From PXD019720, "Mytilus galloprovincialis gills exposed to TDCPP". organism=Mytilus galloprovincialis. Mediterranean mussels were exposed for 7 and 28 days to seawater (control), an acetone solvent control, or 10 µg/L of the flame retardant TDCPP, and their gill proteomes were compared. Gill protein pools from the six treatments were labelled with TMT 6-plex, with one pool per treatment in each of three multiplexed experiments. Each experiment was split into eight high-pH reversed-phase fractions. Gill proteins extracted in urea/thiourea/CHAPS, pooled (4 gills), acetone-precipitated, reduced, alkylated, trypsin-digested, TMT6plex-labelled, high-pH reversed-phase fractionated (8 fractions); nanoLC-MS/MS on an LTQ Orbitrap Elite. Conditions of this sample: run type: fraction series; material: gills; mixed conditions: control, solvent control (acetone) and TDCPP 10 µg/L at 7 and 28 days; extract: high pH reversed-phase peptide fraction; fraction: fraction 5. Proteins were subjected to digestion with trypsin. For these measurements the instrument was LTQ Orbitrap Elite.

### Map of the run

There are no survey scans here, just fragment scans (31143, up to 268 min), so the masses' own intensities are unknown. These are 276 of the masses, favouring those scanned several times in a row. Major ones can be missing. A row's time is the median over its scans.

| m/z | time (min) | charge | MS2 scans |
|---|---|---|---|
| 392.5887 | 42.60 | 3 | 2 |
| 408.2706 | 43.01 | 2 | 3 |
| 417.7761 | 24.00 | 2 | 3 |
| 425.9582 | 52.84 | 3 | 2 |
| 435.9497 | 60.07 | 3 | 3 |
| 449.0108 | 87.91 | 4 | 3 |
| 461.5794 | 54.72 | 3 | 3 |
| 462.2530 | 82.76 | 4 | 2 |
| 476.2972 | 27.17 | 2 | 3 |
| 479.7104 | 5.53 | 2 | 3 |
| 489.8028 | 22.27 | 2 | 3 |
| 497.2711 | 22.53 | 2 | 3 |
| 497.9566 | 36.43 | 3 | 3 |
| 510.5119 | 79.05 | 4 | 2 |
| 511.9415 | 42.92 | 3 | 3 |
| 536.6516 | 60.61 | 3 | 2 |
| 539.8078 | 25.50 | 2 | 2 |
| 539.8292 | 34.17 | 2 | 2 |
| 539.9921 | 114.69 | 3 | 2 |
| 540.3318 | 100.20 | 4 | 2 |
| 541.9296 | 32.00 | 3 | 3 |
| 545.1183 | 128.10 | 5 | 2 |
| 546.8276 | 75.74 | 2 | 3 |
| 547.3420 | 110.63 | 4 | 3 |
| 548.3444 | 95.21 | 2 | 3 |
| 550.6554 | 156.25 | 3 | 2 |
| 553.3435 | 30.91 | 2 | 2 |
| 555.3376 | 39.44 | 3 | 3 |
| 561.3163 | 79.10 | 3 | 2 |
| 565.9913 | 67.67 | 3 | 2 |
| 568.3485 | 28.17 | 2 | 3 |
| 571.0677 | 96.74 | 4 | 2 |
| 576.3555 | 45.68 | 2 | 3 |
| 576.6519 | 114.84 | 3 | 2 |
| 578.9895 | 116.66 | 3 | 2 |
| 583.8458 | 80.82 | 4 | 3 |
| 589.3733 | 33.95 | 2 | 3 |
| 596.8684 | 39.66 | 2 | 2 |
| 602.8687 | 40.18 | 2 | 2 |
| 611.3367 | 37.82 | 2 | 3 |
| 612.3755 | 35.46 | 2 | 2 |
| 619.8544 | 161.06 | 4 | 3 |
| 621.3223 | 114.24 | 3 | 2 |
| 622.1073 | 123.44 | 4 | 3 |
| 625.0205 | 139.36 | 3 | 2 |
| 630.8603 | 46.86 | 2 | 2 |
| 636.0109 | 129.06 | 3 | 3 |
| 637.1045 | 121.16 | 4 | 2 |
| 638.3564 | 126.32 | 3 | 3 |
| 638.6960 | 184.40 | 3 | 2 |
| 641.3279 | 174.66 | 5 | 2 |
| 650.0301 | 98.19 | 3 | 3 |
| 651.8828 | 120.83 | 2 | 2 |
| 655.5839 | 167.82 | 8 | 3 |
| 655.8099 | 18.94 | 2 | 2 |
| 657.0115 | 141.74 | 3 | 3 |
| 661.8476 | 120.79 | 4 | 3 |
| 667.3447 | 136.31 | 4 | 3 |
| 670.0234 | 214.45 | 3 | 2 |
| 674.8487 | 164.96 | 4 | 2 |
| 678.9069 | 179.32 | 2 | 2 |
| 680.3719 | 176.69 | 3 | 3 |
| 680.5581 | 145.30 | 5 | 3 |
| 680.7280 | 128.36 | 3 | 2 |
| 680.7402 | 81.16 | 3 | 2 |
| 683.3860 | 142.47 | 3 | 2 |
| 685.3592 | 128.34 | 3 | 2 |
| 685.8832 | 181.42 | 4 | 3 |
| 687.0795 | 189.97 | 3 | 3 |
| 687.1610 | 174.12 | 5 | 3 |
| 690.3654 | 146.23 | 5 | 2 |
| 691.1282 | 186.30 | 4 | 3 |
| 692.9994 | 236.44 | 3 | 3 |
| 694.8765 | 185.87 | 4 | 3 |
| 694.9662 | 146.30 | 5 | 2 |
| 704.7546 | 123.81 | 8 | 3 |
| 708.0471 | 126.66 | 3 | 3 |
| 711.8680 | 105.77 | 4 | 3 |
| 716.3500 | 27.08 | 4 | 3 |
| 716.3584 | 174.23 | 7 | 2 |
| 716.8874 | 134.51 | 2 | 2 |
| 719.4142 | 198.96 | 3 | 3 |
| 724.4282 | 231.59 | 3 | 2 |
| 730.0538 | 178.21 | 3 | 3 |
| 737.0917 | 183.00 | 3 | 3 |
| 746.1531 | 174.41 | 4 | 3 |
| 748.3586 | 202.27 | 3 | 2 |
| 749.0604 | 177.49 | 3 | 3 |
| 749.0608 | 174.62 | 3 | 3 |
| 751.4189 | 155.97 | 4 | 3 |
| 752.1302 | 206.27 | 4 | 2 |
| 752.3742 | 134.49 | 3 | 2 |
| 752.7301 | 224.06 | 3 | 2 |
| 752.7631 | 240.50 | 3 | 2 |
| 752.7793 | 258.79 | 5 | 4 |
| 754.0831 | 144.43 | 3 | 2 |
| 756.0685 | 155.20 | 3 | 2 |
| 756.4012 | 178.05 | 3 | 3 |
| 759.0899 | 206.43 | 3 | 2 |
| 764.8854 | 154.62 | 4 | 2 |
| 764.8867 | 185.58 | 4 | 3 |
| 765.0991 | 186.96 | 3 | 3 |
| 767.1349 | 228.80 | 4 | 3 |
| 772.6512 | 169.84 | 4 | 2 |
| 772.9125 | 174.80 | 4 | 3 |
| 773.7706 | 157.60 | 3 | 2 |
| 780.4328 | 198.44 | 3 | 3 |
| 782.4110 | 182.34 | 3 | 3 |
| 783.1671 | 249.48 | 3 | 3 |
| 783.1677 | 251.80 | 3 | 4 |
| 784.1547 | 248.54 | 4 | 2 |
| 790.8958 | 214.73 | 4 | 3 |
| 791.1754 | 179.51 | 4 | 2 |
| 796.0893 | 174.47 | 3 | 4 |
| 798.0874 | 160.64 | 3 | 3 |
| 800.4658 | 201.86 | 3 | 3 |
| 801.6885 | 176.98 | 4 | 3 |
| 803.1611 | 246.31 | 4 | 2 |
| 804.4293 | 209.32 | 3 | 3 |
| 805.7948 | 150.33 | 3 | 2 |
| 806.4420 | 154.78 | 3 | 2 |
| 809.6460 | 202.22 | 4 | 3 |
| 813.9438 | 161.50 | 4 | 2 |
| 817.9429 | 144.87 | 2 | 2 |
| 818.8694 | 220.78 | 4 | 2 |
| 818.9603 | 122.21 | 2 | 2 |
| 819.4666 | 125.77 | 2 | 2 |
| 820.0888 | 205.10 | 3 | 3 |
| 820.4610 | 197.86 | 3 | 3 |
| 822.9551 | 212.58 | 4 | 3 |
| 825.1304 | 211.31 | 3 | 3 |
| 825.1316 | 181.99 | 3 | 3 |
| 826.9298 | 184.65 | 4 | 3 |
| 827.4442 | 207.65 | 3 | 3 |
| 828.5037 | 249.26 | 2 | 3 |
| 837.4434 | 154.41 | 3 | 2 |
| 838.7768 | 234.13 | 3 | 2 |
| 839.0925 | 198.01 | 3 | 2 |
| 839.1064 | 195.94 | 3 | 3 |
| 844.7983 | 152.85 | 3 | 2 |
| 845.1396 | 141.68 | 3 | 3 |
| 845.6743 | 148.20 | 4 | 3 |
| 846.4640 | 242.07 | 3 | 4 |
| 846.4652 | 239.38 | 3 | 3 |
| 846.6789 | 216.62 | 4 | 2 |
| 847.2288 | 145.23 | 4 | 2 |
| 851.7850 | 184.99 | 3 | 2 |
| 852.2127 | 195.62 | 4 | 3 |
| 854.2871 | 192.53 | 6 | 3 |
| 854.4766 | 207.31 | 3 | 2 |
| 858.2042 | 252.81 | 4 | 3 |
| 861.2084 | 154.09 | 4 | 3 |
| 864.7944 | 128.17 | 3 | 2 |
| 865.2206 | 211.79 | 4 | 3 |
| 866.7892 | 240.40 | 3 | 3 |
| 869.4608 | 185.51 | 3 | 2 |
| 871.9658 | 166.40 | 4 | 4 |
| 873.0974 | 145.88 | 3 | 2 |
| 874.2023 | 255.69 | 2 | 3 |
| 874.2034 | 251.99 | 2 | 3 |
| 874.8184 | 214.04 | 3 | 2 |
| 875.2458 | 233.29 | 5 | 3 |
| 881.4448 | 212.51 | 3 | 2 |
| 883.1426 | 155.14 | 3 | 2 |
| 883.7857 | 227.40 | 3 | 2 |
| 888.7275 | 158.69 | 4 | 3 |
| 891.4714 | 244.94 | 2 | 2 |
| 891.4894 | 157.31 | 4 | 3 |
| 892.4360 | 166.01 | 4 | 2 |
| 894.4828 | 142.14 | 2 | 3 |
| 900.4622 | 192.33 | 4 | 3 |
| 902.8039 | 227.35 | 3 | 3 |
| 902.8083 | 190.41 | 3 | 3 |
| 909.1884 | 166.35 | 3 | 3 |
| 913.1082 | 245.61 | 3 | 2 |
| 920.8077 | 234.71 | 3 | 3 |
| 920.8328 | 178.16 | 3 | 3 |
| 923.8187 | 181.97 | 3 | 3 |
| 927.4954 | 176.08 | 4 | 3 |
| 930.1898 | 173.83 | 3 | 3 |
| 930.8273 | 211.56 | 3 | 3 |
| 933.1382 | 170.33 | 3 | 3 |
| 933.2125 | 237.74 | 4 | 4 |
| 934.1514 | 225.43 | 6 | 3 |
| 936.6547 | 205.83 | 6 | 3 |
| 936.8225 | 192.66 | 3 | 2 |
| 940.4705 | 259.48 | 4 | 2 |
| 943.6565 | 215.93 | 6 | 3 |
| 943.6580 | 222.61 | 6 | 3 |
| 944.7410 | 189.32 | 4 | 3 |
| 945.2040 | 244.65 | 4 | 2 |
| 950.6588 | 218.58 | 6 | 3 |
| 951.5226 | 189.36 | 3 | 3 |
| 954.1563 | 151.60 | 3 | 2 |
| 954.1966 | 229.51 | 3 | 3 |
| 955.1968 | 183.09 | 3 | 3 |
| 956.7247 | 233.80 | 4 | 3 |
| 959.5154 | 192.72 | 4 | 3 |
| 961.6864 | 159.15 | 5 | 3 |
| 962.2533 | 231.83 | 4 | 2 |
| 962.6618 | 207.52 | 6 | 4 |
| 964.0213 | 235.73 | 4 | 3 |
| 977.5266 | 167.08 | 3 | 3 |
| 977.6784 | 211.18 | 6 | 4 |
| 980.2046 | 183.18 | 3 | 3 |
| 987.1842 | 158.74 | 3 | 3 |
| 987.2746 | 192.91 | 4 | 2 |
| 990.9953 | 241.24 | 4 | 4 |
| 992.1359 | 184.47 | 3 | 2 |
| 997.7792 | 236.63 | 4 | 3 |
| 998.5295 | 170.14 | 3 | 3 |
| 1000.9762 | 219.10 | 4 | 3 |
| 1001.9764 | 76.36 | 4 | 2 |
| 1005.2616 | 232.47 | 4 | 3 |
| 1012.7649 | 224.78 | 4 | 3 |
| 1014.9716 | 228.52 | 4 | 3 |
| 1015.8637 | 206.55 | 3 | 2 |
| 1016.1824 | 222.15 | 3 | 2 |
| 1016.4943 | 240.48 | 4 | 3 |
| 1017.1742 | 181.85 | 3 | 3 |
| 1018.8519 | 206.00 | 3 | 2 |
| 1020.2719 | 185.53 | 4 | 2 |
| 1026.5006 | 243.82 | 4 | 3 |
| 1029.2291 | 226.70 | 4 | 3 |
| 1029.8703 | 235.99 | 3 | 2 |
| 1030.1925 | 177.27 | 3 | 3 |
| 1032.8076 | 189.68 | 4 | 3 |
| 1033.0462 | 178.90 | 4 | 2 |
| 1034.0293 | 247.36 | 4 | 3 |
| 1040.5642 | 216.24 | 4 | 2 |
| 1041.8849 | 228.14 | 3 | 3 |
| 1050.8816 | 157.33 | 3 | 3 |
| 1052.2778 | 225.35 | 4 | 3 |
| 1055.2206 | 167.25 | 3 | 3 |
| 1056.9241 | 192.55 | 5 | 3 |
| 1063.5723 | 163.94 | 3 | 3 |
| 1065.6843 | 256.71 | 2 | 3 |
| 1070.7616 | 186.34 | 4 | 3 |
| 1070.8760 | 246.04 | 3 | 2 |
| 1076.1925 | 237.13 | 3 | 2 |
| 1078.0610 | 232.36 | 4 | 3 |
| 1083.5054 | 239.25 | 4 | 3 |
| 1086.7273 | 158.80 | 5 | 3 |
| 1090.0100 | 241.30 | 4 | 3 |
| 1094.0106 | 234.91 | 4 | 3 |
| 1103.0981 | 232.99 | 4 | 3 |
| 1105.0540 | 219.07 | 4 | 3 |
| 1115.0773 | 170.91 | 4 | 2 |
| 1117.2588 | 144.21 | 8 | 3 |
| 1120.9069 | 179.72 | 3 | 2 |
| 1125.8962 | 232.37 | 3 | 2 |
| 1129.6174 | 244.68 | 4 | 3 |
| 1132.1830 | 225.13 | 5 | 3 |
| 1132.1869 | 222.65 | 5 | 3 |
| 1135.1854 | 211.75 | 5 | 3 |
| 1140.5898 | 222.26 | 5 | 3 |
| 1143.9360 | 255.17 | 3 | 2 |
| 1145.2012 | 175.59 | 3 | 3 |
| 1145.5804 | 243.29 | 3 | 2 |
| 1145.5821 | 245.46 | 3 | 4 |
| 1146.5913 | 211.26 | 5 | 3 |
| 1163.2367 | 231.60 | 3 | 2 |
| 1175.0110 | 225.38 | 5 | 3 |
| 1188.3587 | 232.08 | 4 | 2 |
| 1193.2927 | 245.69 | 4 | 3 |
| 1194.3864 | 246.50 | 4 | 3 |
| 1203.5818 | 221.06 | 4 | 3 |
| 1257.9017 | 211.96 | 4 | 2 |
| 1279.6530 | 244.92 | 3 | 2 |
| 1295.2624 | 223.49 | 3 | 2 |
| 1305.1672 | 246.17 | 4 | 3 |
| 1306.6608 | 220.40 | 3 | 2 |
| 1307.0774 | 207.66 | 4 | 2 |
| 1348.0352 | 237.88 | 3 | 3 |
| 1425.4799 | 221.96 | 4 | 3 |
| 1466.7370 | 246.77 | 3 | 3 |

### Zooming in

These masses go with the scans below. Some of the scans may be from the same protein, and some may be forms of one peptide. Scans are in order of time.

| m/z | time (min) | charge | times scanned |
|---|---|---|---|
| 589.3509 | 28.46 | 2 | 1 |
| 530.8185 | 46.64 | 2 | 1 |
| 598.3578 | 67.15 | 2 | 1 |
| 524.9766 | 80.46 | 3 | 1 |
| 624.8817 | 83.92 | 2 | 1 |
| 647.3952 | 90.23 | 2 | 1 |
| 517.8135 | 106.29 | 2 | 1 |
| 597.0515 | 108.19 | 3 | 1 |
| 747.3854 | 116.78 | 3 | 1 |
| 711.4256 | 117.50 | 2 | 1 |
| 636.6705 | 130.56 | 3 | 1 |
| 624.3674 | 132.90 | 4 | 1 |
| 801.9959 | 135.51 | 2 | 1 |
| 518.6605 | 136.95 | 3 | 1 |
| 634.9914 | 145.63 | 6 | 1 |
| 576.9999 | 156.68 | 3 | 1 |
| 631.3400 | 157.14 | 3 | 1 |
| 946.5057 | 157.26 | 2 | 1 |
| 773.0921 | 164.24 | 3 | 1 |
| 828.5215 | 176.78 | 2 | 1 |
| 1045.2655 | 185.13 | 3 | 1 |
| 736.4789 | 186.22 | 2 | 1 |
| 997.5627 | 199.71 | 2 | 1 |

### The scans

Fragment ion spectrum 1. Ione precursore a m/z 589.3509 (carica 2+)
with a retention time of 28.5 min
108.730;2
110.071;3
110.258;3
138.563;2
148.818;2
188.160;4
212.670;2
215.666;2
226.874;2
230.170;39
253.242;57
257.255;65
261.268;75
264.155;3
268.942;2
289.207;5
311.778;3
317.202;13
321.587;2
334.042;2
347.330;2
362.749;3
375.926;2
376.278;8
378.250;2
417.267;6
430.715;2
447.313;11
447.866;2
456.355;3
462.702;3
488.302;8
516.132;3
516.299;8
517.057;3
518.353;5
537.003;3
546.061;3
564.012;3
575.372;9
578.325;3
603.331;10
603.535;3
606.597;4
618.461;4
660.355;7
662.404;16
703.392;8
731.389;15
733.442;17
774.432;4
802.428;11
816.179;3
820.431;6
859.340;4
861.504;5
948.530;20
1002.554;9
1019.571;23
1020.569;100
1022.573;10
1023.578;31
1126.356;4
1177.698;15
Fragment assignments: 376.278 y1, 447.313 y2, 518.353 y3, 575.372 y4, 662.404 y5, 733.442 y6, 861.504 y7, 317.202 b1, 516.299 b3, 603.331 b4, 660.355 b5, 731.389 b6, 802.428 b7, 289.207 a1, 417.267 a2, 488.302 a3, 703.392 a6, 774.432 a7, 1177.698 prec, 230.170 intact tag
Putative peptide: (tmt)-SQASGAAK(tmt) 0.99
Protein: Uncharacterized protein (MGAL_10B086790, A0A8B6C5U0)

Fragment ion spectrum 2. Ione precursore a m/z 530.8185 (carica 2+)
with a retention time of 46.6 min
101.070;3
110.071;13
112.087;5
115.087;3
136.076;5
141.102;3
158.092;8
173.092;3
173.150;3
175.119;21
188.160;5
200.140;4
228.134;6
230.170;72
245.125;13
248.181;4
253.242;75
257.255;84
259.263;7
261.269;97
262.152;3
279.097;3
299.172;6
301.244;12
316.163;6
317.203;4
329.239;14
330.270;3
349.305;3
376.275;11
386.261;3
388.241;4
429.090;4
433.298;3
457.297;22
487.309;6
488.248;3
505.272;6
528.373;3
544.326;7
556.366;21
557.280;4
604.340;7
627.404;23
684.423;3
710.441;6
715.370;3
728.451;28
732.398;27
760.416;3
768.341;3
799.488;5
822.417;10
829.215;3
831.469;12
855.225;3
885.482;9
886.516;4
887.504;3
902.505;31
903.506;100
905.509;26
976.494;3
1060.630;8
Fragment assignments: 175.119 y1, 262.152 y2, 505.272 y5, 604.340 y6, 732.398 y7, 329.239 b1, 457.297 b2, 556.366 b3, 627.404 b4, 728.451 b5, 799.488 b6, 886.516 b7, 158.092 y1-NH3, 245.125 y2-NH3, 316.163 y3-NH3, 488.248 y5-NH3, 715.370 y7-NH3, 710.441 b5-H2O, 301.244 a1, 528.373 a3, 1060.630 prec, 299.172 int. QVA, 101.070 imm Q, 112.087 imm R-NH3, 230.170 intact tag
Putative peptide: (tmt)-VQVATASR 0.99
Protein: DEP domain-containing protein (MGAL_10B033962, A0A8B6E0F9)

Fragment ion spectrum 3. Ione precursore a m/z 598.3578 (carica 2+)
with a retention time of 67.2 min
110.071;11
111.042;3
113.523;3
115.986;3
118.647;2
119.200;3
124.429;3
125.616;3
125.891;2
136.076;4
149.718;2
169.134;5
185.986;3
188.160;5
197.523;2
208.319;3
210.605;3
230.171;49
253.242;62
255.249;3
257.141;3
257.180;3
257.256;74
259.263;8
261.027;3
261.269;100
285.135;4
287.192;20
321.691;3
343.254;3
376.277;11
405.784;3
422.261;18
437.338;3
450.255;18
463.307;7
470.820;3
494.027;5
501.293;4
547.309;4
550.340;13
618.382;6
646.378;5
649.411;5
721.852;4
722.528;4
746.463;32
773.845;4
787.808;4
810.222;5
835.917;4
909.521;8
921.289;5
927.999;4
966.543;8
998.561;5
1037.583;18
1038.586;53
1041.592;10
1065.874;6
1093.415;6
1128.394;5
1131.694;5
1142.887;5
Fragment assignments: 376.277 y1, 463.307 y2, 550.340 y3, 649.411 y4, 746.463 y5, 909.521 y6, 287.192 b1, 450.255 b2, 547.309 b3, 646.378 b4, 422.261 a2, 618.382 a4, 136.076 imm Y, 230.171 intact tag
Putative peptide: (tmt)-GYPVSSK(tmt) 0.99
Protein: Methionine aminopeptidase (MGAL_10B046229, A0A8B6E4L0)

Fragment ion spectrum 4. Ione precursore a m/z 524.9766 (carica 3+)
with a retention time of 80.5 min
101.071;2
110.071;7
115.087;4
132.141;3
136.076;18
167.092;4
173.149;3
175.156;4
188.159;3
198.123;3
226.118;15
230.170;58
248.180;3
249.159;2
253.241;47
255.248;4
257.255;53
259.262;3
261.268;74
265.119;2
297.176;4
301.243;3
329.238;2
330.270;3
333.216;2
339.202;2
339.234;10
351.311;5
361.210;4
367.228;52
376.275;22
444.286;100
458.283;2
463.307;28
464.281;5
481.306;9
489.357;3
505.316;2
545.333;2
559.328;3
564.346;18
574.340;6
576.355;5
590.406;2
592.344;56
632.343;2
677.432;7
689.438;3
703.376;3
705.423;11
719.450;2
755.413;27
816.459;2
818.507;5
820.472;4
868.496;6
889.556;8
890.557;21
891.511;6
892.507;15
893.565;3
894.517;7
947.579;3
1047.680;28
Fragment assignments: 376.275 y1, 463.307 y2, 755.413 y4, 868.496 y5, 367.228 b1, 464.281 b2, 592.344 b3, 705.423 b4, 818.507 b5, 574.340 y3-H2O, 339.234 a1, 564.346 a3, 677.432 a4, 339.202 int. PQL, 101.071 imm Q, 110.071 imm H, 136.076 imm Y, 230.170 intact tag
Putative peptide: (tmt)-HPQLIYESK(tmt) 0.50; (tmt)-HPQLLYESK(tmt) 0.50
Mass alone cannot separate the I and L versions.
Protein: Casein kinase I isoform alpha (MGAL_10B043233, A0A8B6HH78)

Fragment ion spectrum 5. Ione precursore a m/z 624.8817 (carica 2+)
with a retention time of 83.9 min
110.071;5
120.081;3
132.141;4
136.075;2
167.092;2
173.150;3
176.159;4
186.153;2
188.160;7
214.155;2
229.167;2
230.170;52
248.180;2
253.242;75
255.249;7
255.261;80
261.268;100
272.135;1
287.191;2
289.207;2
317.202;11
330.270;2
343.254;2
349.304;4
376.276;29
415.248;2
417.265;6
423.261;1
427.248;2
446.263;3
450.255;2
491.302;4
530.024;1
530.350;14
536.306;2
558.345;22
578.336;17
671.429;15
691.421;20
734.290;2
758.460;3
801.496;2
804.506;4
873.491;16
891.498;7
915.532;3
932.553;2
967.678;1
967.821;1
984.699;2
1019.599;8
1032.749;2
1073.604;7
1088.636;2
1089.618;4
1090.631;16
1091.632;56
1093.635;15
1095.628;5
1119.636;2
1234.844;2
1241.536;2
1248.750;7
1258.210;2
Fragment assignments: 376.276 y1, 491.302 y2, 578.336 y3, 691.421 y4, 804.506 y5, 932.553 y6, 317.202 b1, 558.345 b3, 671.429 b4, 758.460 b5, 873.491 b6, 915.532 y6-NH3, 427.248 b2-H2O, 289.207 a1, 417.265 a2, 530.350 a3, 1248.750 prec, 230.170 intact tag
Putative peptide: (tmt)-SQILSDK(tmt) 0.99
Protein: VWFA domain-containing protein (MGAL_10B079265, A0A8B6FVB6)

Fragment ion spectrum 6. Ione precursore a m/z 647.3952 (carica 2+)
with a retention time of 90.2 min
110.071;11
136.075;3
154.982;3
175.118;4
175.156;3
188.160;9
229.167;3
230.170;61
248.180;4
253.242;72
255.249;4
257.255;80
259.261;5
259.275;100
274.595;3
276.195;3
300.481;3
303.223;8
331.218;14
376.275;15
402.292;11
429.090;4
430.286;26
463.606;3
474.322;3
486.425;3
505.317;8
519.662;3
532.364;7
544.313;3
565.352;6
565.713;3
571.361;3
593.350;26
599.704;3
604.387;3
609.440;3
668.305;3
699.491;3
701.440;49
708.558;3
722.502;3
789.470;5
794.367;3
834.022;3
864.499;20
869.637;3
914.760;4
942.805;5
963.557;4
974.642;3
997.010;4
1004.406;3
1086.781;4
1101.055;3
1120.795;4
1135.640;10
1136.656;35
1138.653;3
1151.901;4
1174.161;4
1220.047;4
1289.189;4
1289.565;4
Fragment assignments: 376.275 y1, 505.317 y2, 604.387 y3, 701.440 y4, 864.499 y5, 331.218 b1, 430.286 b2, 593.350 b3, 789.470 b5, 303.223 a1, 402.292 a2, 565.352 a3, 136.075 imm Y, 230.170 intact tag
Putative peptide: (tmt)-TVYPVEK(tmt) 0.98
Protein: Uncharacterized protein (MGAL_10B072133, A0A8B6HN42)

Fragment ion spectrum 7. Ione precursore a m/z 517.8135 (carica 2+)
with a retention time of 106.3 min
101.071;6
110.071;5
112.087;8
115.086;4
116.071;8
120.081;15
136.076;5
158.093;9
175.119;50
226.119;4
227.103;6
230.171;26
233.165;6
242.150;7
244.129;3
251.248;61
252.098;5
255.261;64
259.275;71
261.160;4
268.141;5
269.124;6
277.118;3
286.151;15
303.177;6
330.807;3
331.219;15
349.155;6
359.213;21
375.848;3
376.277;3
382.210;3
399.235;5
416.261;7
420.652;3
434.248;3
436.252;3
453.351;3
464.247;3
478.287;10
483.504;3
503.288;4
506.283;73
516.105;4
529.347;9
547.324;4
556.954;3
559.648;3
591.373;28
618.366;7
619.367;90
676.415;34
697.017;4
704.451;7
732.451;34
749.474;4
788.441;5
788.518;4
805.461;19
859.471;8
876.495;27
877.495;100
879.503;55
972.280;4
Fragment assignments: 175.119 y1, 303.177 y3, 416.261 y4, 529.347 y5, 676.415 y6, 359.213 b1, 506.283 b2, 619.367 b3, 732.451 b4, 158.093 y1-NH3, 286.151 y3-NH3, 399.235 y4-NH3, 331.219 a1, 478.287 a2, 591.373 a3, 704.451 a4, 233.165 int. FL-CO, 242.150 int. LAG, 261.160 int. FL, 112.087 imm R-NH3, 120.081 imm F, 230.171 intact tag
Putative peptide: (tmt)-EFLLAGR 0.98
Protein: Solute carrier family 5 (Sodium-dependent multivitamin transporter), member 6 (MGAL_10B037339, A0A8B6E333)

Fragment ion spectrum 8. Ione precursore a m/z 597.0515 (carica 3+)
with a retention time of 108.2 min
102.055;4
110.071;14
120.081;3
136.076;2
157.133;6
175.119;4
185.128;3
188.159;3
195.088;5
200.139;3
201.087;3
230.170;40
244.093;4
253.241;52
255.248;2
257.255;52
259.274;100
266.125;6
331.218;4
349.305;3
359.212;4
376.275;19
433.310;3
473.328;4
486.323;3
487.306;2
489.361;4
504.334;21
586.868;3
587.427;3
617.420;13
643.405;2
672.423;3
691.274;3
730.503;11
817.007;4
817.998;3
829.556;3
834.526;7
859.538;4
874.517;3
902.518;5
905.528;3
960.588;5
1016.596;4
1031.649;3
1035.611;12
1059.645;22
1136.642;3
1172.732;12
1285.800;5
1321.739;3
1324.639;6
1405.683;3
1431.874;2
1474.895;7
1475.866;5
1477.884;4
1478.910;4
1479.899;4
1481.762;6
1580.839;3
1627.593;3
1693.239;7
Fragment assignments: 376.275 y1, 504.334 y2, 617.420 y3, 730.503 y4, 859.538 y5, 960.588 y6, 587.427 b1, 829.556 b3, 1059.645 b5, 1172.732 b6, 586.868 b6^2, 1285.800 b7, 643.405 b7^2, 486.323 y2-H2O, 487.306 y2-NH3, 1031.649 a5, 102.055 imm E, 230.170 intact tag
Putative peptide: (tmt)-K(tmt)LETELIQK(tmt) 0.99
Protein: Calcyclin-binding protein (MGAL_10B089095, A0A8B6CEY4)

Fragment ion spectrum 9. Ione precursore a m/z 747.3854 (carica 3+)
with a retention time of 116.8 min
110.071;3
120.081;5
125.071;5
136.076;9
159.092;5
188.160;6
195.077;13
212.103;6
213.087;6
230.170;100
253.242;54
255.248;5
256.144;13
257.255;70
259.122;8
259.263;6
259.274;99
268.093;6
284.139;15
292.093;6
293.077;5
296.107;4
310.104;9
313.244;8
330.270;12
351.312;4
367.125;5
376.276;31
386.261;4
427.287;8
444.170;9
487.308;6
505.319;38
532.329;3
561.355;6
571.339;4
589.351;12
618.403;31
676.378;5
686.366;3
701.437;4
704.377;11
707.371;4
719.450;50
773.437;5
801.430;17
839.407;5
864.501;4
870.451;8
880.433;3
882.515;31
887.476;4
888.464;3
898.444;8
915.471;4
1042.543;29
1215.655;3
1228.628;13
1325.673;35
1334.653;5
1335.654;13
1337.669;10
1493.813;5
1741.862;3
Fragment assignments: 376.276 y1, 505.319 y2, 618.403 y3, 719.450 y4, 882.515 y5, 1042.543 y6, 1228.628 y7, 1325.673 y8, 212.103 b2, 915.471 b7, 487.308 y2-H2O, 701.437 y4-H2O, 864.501 y5-H2O, 195.077 b2-NH3, 310.104 b3-NH3, 367.125 b4-NH3, 898.444 b7-NH3, 887.476 a7, 444.170 int. PWC(cam), 532.329 int. SSK(tmt), 589.351 int. GSSK(tmt), 801.430 int. K(tmt)PWC(cam), 136.076 imm Y, 159.092 imm W, 230.170 intact tag
Putative peptide: NPDGSSK(tmt)PWC(cam)YTLEK(tmt) 0.99
Protein: Plasminogen (MGAL_10B026078, A0A8B6ERH6)

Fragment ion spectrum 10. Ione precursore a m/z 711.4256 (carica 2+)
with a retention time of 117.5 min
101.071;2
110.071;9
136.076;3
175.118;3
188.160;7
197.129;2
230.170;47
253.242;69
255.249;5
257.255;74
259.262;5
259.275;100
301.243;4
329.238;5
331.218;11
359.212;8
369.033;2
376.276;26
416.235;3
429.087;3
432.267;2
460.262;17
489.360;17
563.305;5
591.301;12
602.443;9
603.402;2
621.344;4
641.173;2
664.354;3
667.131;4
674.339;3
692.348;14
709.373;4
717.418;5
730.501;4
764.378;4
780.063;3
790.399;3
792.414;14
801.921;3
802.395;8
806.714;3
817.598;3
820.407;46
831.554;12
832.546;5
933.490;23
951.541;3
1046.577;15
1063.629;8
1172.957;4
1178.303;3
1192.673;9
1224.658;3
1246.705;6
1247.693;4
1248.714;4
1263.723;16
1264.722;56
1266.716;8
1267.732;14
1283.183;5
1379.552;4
Fragment assignments: 376.276 y1, 489.360 y2, 602.443 y3, 730.501 y4, 831.554 y5, 1063.629 y7, 359.212 b1, 460.262 b2, 591.301 b3, 692.348 b4, 820.407 b5, 933.490 b6, 1046.577 b7, 674.339 b4-H2O, 802.395 b5-H2O, 331.218 a1, 432.267 a2, 563.305 a3, 664.354 a4, 792.414 a5, 101.071 imm Q, 230.170 intact tag
Putative peptide: (tmt)-ETMTQILK(tmt) 0.99
Protein: Ribosomal protein S6 kinase (MGAL_10B027742, A0A8B6C8G8)

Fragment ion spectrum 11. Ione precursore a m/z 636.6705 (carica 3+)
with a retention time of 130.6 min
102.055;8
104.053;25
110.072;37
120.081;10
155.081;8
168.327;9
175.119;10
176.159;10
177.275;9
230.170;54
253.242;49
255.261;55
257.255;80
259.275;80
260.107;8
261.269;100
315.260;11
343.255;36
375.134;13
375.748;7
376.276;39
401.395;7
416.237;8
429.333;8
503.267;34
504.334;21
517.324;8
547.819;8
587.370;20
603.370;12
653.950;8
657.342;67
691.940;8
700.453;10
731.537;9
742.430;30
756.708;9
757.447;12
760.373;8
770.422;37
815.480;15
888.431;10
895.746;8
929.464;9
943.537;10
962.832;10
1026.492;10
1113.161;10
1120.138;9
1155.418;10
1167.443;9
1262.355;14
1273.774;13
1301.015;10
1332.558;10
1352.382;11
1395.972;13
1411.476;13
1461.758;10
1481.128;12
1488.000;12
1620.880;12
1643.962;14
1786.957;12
Fragment assignments: 376.276 y1, 504.334 y2, 416.237 b2, 503.267 b3, 657.342 b5, 770.422 b6, 587.370 y3-CH4SO, 700.453 y4-CH4SO, 815.480 y5-CH4SO, 943.537 y6-CH4SO, 742.430 a6, 104.053 imm M, 230.170 intact tag
Putative peptide: (tmt)-DASPGIMQDLM(ox)QK(tmt) 0.65; (tmt)-DASPGIM(ox)QDLMQK(tmt) 0.30
These differ only in where the modification sits.
Protein: UspA domain-containing protein (MGAL_10B076324, A0A8B6H6V5)

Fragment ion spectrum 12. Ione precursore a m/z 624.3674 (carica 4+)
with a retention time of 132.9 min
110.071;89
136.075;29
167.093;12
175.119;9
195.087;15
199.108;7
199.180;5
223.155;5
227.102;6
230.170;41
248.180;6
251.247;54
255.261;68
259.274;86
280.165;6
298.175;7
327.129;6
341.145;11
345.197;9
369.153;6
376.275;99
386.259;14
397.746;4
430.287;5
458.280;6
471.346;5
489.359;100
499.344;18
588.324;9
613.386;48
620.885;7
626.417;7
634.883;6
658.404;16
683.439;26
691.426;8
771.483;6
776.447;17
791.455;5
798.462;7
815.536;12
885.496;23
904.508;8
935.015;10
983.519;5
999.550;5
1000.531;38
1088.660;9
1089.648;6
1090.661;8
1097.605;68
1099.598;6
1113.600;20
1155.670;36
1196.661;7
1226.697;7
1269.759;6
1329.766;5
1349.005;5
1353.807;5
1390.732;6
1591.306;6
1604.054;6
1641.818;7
Fragment assignments: 376.275 y1, 489.359 y2, 626.417 y3, 683.439 y4, 798.462 y5, 885.496 y6, 1000.531 y7, 1113.600 y8, 1226.697 y9, 345.197 b1, 458.280 b2, 815.536 b3, 1155.670 b6, 634.883 b7^2, 691.426 b8^2, 935.015 b13^2, 471.346 y2-H2O, 430.287 a2, 167.093 int. GH-CO, 195.087 int. GH, 199.108 int. PE-CO, 227.102 int. PE, 341.145 int. PEN, 110.071 imm H, 230.170 intact tag
Putative peptide: (tmt)-DLK(tmt)PENILLDSDGHIK(tmt) 0.99
Protein: Ribosomal protein S6 kinase (MGAL_10B027742, A0A8B6C8G8)

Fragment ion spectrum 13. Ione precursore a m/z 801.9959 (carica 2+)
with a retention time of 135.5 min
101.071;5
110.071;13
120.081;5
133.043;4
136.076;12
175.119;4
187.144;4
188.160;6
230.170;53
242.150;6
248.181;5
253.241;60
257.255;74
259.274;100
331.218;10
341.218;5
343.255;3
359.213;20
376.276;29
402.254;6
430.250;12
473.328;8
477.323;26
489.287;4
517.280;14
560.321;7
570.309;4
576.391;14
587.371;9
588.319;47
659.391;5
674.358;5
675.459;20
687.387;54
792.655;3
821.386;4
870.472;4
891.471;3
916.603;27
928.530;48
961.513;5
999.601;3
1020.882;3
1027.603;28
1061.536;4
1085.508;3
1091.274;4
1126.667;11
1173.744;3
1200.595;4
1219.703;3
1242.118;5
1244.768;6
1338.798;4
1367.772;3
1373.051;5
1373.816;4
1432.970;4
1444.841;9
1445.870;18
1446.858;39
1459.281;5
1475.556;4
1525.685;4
Fragment assignments: 376.276 y1, 477.323 y2, 576.391 y3, 675.459 y4, 916.603 y6, 1173.744 y9, 587.371 y9^2, 1244.768 y10, 359.213 b1, 430.250 b2, 517.280 b3, 588.319 b4, 687.387 b5, 928.530 b7, 1027.603 b8, 1126.667 b9, 570.309 b4-H2O, 331.218 a1, 402.254 a2, 489.287 a3, 560.321 a4, 659.391 a5, 999.601 a8, 242.150 int. LQ, 341.218 int. VLQ, 101.071 imm Q, 230.170 intact tag
Putative peptide: (tmt)-EASAVLQVVTK(tmt) 0.99
Protein: Ribosomal protein S6 kinase (MGAL_10B027742, A0A8B6C8G8)

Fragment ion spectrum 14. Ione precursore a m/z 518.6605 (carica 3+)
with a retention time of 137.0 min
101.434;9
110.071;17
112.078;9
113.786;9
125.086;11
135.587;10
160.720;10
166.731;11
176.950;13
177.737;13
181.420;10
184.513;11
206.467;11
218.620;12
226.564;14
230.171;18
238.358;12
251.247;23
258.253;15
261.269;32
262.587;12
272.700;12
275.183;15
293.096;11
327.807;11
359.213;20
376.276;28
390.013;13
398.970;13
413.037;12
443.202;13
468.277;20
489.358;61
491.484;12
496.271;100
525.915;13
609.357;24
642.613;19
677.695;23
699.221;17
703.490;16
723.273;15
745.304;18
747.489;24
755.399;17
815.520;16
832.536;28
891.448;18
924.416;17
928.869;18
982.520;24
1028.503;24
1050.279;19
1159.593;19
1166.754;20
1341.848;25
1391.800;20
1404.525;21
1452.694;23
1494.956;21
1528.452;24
Fragment assignments: 376.276 y1, 489.358 y2, 703.490 y4, 832.536 y5, 359.213 b1, 496.271 b2, 609.357 b3, 468.277 a2, 110.071 imm H, 230.171 intact tag
Putative peptide: (tmt)-EHLIETLLK(tmt) 0.99
Protein: VWFA domain-containing protein (MGAL_10B079265, A0A8B6FVB6)

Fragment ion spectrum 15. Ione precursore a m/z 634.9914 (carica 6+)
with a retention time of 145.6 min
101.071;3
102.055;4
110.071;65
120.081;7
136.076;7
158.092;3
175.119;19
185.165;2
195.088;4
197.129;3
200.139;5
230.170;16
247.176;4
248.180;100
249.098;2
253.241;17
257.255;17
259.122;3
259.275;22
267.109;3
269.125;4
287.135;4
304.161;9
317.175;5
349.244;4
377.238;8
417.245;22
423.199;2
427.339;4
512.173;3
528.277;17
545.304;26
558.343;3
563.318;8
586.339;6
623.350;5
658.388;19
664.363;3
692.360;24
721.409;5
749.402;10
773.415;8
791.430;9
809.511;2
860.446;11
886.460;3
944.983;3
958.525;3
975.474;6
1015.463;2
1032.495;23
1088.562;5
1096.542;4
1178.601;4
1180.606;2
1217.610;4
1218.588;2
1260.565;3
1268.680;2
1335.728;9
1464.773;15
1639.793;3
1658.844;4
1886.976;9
Fragment assignments: none
Putative peptide: unassigned

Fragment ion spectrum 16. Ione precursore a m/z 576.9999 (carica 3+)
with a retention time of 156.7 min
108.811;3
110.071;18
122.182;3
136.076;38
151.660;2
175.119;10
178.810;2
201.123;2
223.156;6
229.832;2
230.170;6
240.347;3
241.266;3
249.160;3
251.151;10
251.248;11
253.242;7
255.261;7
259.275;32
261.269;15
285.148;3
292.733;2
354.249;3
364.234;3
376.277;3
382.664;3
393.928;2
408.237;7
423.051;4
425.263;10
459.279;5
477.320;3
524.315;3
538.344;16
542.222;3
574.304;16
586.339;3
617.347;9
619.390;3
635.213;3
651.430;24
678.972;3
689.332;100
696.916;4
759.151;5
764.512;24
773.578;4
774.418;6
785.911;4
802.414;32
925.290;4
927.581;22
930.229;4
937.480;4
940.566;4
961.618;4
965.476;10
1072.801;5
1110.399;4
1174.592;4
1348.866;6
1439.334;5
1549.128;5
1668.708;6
Fragment assignments: 175.119 y1, 425.263 y3, 538.344 y4, 651.430 y5, 764.512 y6, 927.581 y7, 459.279 b2, 574.304 b3, 689.332 b4, 802.414 b5, 965.476 b6, 408.237 y3-NH3, 774.418 a5, 937.480 a6, 223.156 int. IH-CO, 251.151 int. IH, 364.234 int. LIH, 477.320 int. LLIH, 110.071 imm H, 136.076 imm Y, 230.170 intact tag
Putative peptide: (tmt)-TQDDIYLLIHIR 0.99
Protein: Uncharacterized protein (MGAL_10B009064, A0A8B6CV55)

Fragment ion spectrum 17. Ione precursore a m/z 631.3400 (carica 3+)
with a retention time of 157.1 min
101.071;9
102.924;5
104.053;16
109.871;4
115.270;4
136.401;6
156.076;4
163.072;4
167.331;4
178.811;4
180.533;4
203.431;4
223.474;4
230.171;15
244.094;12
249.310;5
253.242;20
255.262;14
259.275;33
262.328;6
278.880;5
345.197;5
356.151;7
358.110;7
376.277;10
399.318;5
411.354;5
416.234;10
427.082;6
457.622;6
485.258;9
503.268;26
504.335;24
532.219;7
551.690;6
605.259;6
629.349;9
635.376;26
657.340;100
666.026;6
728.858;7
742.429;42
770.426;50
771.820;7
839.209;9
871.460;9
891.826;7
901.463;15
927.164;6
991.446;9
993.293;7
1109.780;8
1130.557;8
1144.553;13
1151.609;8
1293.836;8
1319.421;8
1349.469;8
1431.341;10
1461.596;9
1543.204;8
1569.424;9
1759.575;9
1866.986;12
Fragment assignments: 376.277 y1, 504.335 y2, 635.376 y3, 345.197 b1, 416.234 b2, 503.268 b3, 657.340 b5, 770.426 b6, 901.463 b7, 1144.553 b9, 485.258 b3-H2O, 629.349 a5, 742.429 a6, 244.094 int. QD, 101.071 imm Q, 104.053 imm M, 230.171 intact tag
Putative peptide: (tmt)-DASPGIMQDLMQK(tmt) 0.99
Protein: UspA domain-containing protein (MGAL_10B076324, A0A8B6H6V5)

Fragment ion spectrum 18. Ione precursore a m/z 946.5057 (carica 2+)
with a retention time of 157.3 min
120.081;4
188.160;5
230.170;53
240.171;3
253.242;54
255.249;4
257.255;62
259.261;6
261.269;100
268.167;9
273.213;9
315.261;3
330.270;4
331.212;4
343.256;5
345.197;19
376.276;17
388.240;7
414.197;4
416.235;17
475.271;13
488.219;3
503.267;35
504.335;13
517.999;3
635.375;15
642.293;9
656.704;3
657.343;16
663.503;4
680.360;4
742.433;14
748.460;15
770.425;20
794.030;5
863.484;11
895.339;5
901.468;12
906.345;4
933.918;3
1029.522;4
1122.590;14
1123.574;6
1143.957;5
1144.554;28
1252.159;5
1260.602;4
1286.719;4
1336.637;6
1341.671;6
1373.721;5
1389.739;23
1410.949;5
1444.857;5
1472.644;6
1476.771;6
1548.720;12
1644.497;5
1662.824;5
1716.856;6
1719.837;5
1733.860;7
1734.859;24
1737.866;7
Same neutral mass as scan 17, in a different charge state and at about the same time. The peaks in common include scan 17's b3, b5, b6, b7, b9, y1, y2 and y3.
Fragment assignments: 376.276 y1, 504.335 y2, 635.375 y3, 748.460 y4, 863.484 y5, 1122.590 y7, 1389.739 y10, 1476.771 y11, 345.197 b1, 416.235 b2, 503.267 b3, 657.343 b5, 770.425 b6, 901.468 b7, 1029.522 b8, 1144.554 b9, 388.240 a2, 475.271 a3, 742.433 a6, 268.167 int. PGI, 488.219 int. IMQD, 642.293 int. PGIMQD, 230.170 intact tag
Putative peptide: (tmt)-DASPGIMQDLMQK(tmt) 0.99
Protein: UspA domain-containing protein (MGAL_10B076324, A0A8B6H6V5)

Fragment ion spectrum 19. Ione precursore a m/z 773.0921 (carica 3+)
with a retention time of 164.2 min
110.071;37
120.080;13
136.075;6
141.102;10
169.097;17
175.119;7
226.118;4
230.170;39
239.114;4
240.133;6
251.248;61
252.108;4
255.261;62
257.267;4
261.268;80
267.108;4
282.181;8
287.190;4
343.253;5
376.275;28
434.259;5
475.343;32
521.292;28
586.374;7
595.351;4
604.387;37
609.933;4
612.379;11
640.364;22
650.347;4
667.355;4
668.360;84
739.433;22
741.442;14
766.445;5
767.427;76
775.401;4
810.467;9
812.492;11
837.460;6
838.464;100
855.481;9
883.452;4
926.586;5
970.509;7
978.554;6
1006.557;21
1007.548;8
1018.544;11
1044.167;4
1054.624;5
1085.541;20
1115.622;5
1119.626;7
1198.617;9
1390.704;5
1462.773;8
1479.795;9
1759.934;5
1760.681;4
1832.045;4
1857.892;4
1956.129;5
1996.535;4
Fragment assignments: 376.275 y1, 475.343 y2, 604.387 y3, 741.442 y4, 855.481 y5, 970.509 y6, 1085.541 y7, 1198.617 y8, 1479.795 y11, 287.190 b1, 434.259 b2, 521.292 b3, 668.360 b4, 767.427 b5, 838.464 b6, 1006.557 b8, 1119.626 b9, 1462.773 b12, 586.374 y3-H2O, 650.347 b4-H2O, 640.364 a4, 739.433 a5, 810.467 a6, 978.554 a8, 141.102 int. AP-CO, 169.097 int. AP, 239.114 int. HE-CO, 240.133 int. APA, 252.108 int. NH, 267.108 int. HE, 282.181 int. PAL, 110.071 imm H, 120.080 imm F, 230.170 intact tag
Putative peptide: (tmt)-GFSFVAPALLDDNHEVK(tmt) 0.99
Protein: Ribosomal protein S6 kinase (MGAL_10B027742, A0A8B6C8G8)

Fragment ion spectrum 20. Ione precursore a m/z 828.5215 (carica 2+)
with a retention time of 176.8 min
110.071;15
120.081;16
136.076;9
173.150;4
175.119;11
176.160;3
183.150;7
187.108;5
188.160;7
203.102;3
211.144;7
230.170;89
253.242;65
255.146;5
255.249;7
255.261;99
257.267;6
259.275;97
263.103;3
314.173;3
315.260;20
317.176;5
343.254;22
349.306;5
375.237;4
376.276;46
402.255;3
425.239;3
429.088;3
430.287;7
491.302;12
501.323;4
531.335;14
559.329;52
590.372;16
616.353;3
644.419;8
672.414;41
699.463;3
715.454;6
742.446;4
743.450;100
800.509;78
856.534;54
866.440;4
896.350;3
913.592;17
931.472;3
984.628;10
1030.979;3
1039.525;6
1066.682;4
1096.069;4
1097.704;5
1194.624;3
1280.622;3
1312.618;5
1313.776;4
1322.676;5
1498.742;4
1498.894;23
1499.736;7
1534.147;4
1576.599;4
Fragment assignments: 376.276 y1, 491.302 y2, 590.372 y3, 800.509 y5, 913.592 y6, 984.628 y7, 1097.704 y8, 343.254 b1, 430.287 b2, 559.329 b3, 672.414 b4, 743.450 b5, 856.534 b6, 1066.682 b8, 315.260 a1, 531.335 a3, 644.419 a4, 715.454 a5, 183.150 int. LP-CO, 211.144 int. LP, 314.173 int. EIA, 425.239 int. PIVD, 230.170 intact tag
Putative peptide: (tmt)-LSEIALPIVDK(tmt) 0.99
Protein: Dynein regulatory complex subunit 3 (MGAL_10B047733, A0A8B6DGN3)

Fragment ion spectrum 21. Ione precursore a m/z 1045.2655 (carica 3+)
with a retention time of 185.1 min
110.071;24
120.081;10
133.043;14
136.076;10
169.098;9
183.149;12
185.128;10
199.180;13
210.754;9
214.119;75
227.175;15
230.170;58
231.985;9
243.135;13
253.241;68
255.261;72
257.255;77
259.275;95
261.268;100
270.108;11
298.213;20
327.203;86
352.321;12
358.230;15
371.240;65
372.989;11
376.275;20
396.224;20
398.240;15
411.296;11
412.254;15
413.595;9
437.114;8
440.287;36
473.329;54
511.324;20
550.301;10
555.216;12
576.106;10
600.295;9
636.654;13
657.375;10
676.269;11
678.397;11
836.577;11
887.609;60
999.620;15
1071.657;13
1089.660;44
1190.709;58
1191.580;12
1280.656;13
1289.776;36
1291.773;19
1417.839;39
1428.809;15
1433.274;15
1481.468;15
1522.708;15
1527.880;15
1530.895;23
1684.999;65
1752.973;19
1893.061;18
Fragment assignments: 376.275 y1, 473.329 y2, 887.609 y4, 1089.660 y6, 1190.709 y7, 1289.776 y8, 1417.839 y9, 1684.999 y12, 214.119 b2, 327.203 b3, 440.287 b4, 511.324 b5, 1071.657 y6-H2O, 1893.061 y15-NH3, 270.108 int. DPG, 298.213 int. LIA, 396.224 int. PGLQ, 398.240 int. GLQV, 411.296 int. LIAI, 230.170 intact tag
Putative peptide: NVLIAILDTGVDPGAPGLQVTSDGK(tmt)PK(tmt) 0.99
Protein: Tripeptidyl-peptidase 2 (MGAL_10B047648, A0A8B6H8W7)

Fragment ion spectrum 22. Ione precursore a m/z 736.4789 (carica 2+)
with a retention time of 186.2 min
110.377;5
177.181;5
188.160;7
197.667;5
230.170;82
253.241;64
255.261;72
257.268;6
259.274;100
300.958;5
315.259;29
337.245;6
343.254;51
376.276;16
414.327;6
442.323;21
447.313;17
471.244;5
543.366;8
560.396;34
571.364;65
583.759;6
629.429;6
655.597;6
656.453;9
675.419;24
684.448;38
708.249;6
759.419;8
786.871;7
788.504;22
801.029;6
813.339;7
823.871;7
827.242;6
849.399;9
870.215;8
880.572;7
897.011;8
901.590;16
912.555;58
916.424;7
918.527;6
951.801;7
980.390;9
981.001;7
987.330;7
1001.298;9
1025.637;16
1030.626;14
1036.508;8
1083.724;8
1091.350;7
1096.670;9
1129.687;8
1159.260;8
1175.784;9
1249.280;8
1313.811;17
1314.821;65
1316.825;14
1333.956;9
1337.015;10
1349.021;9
Fragment assignments: 376.276 y1, 447.313 y2, 560.396 y3, 675.419 y4, 788.504 y5, 901.590 y6, 1030.626 y7, 1129.687 y8, 343.254 b1, 442.323 b2, 571.364 b3, 684.448 b4, 912.555 b6, 1025.637 b7, 1096.670 b8, 315.259 a1, 414.327 a2, 543.366 a3, 656.453 a4, 471.244 int. EIID, 230.170 intact tag
Putative peptide: (tmt)-LVEIIDLAK(tmt) 0.99
Protein: Tripeptidyl-peptidase 2 (MGAL_10B047648, A0A8B6H8W7)

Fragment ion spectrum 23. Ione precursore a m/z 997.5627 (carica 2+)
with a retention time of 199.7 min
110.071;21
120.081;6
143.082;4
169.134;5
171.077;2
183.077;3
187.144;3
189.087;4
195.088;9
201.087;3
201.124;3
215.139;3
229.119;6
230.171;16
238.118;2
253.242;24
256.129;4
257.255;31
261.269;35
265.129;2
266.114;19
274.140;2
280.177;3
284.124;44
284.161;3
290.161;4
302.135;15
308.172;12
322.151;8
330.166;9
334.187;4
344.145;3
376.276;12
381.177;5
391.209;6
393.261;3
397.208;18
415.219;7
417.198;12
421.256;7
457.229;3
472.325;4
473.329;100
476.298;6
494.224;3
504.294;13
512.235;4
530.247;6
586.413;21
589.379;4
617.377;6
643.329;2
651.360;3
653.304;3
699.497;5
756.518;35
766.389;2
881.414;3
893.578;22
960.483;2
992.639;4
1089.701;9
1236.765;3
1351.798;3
Fragment assignments: 376.276 y1, 473.329 y2, 586.413 y3, 699.497 y4, 756.518 y5, 893.578 y6, 992.639 y7, 1089.701 y8, 1236.765 y9, 1351.798 y10, 201.087 b2, 302.135 b3, 415.219 b4, 530.247 b5, 643.329 b6, 183.077 b2-H2O, 284.124 b3-H2O, 397.208 b4-H2O, 512.235 b5-H2O, 274.140 a3, 171.077 int. ST-H2O, 187.144 int. TI-CO, 189.087 int. ST, 195.088 int. HG, 201.124 int. ID-CO, 215.139 int. TI, 229.119 int. ID, 308.172 int. HGL, 330.166 int. TID, 334.187 int. PVH, 344.145 int. DID, 391.209 int. PVHG, 417.198 int. STID, 421.256 int. HGLL, 457.229 int. IDID, 504.294 int. PVHGL, 617.377 int. PVHGLL, 110.071 imm H, 120.081 imm F, 230.171 intact tag
Putative peptide: (ac)-ASTIDIDFPVHGLLPK(tmt) 0.99
Protein: Tripeptidyl-peptidase 2 (MGAL_10B047648, A0A8B6H8W7)

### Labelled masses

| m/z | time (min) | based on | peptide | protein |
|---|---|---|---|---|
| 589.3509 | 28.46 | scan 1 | (tmt)-SQASGAAK(tmt) | Uncharacterized protein (A0A8B6C5U0) |
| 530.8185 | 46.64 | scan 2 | (tmt)-VQVATASR | DEP domain-containing protein (A0A8B6E0F9) |
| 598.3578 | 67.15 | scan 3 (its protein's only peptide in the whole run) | (tmt)-GYPVSSK(tmt) | Methionine aminopeptidase (A0A8B6E4L0) (rests on one peptide) |
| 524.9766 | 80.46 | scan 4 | (tmt)-HPQLIYESK(tmt) (I or L uncertain) | Casein kinase I isoform alpha (A0A8B6HH78) |
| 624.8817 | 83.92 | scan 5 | (tmt)-SQILSDK(tmt) | VWFA domain-containing protein (A0A8B6FVB6) |
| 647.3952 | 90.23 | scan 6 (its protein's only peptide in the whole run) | (tmt)-TVYPVEK(tmt) | Uncharacterized protein (A0A8B6HN42) (rests on one peptide) |
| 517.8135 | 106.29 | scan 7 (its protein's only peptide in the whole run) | (tmt)-EFLLAGR | Solute carrier family 5 (Sodium-dependent multivitamin transporter), member 6 (A0A8B6E333) (rests on one peptide) |
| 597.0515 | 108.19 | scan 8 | (tmt)-K(tmt)LETELIQK(tmt) | Calcyclin-binding protein (A0A8B6CEY4) |
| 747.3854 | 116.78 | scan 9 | NPDGSSK(tmt)PWC(cam)YTLEK(tmt) | Plasminogen (A0A8B6ERH6) |
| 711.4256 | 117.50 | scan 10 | (tmt)-ETMTQILK(tmt) | Ribosomal protein S6 kinase (A0A8B6C8G8) |
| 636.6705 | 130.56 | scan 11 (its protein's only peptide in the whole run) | (tmt)-DASPGIMQDLM(ox)QK(tmt) (site uncertain) | UspA domain-containing protein (A0A8B6H6V5) (rests on one peptide) |
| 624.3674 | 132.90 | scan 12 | (tmt)-DLK(tmt)PENILLDSDGHIK(tmt) | Ribosomal protein S6 kinase (A0A8B6C8G8) |
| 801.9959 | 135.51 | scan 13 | (tmt)-EASAVLQVVTK(tmt) | Ribosomal protein S6 kinase (A0A8B6C8G8) |
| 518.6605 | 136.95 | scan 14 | (tmt)-EHLIETLLK(tmt) | VWFA domain-containing protein (A0A8B6FVB6) |
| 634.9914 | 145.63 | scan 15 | unassigned | - |
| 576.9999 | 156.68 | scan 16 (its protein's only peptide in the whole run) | (tmt)-TQDDIYLLIHIR | Uncharacterized protein (A0A8B6CV55) (rests on one peptide) |
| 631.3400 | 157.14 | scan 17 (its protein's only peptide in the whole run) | (tmt)-DASPGIMQDLMQK(tmt) | UspA domain-containing protein (A0A8B6H6V5) (rests on one peptide) |
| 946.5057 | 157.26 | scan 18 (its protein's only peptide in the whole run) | (tmt)-DASPGIMQDLMQK(tmt) | UspA domain-containing protein (A0A8B6H6V5) (rests on one peptide) |
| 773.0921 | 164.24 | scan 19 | (tmt)-GFSFVAPALLDDNHEVK(tmt) | Ribosomal protein S6 kinase (A0A8B6C8G8) |
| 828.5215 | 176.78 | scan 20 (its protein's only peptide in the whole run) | (tmt)-LSEIALPIVDK(tmt) | Dynein regulatory complex subunit 3 (A0A8B6DGN3) (rests on one peptide) |
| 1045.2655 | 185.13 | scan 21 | NVLIAILDTGVDPGAPGLQVTSDGK(tmt)PK(tmt) | Tripeptidyl-peptidase 2 (A0A8B6H8W7) |
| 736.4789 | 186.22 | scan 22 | (tmt)-LVEIIDLAK(tmt) | Tripeptidyl-peptidase 2 (A0A8B6H8W7) |
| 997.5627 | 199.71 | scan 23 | (ac)-ASTIDIDFPVHGLLPK(tmt) | Tripeptidyl-peptidase 2 (A0A8B6H8W7) |

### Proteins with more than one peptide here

- Scans 5 and 14: 2 peptides of VWFA domain-containing protein (MGAL_10B079265, A0A8B6FVB6). These scans cover residues 42-50 and 332-338 of its 1072 residues.
- Scans 10, 12, 13 and 19: 4 peptides of Ribosomal protein S6 kinase (MGAL_10B027742, A0A8B6C8G8). These scans cover residues 184-199, 266-273, 375-391 and 508-518 of its 732 residues.
- Scans 21, 22 and 23: 3 peptides of Tripeptidyl-peptidase 2 (MGAL_10B047648, A0A8B6H8W7). These scans cover residues 2-17, 36-62 and 1094-1102 of its 1266 residues.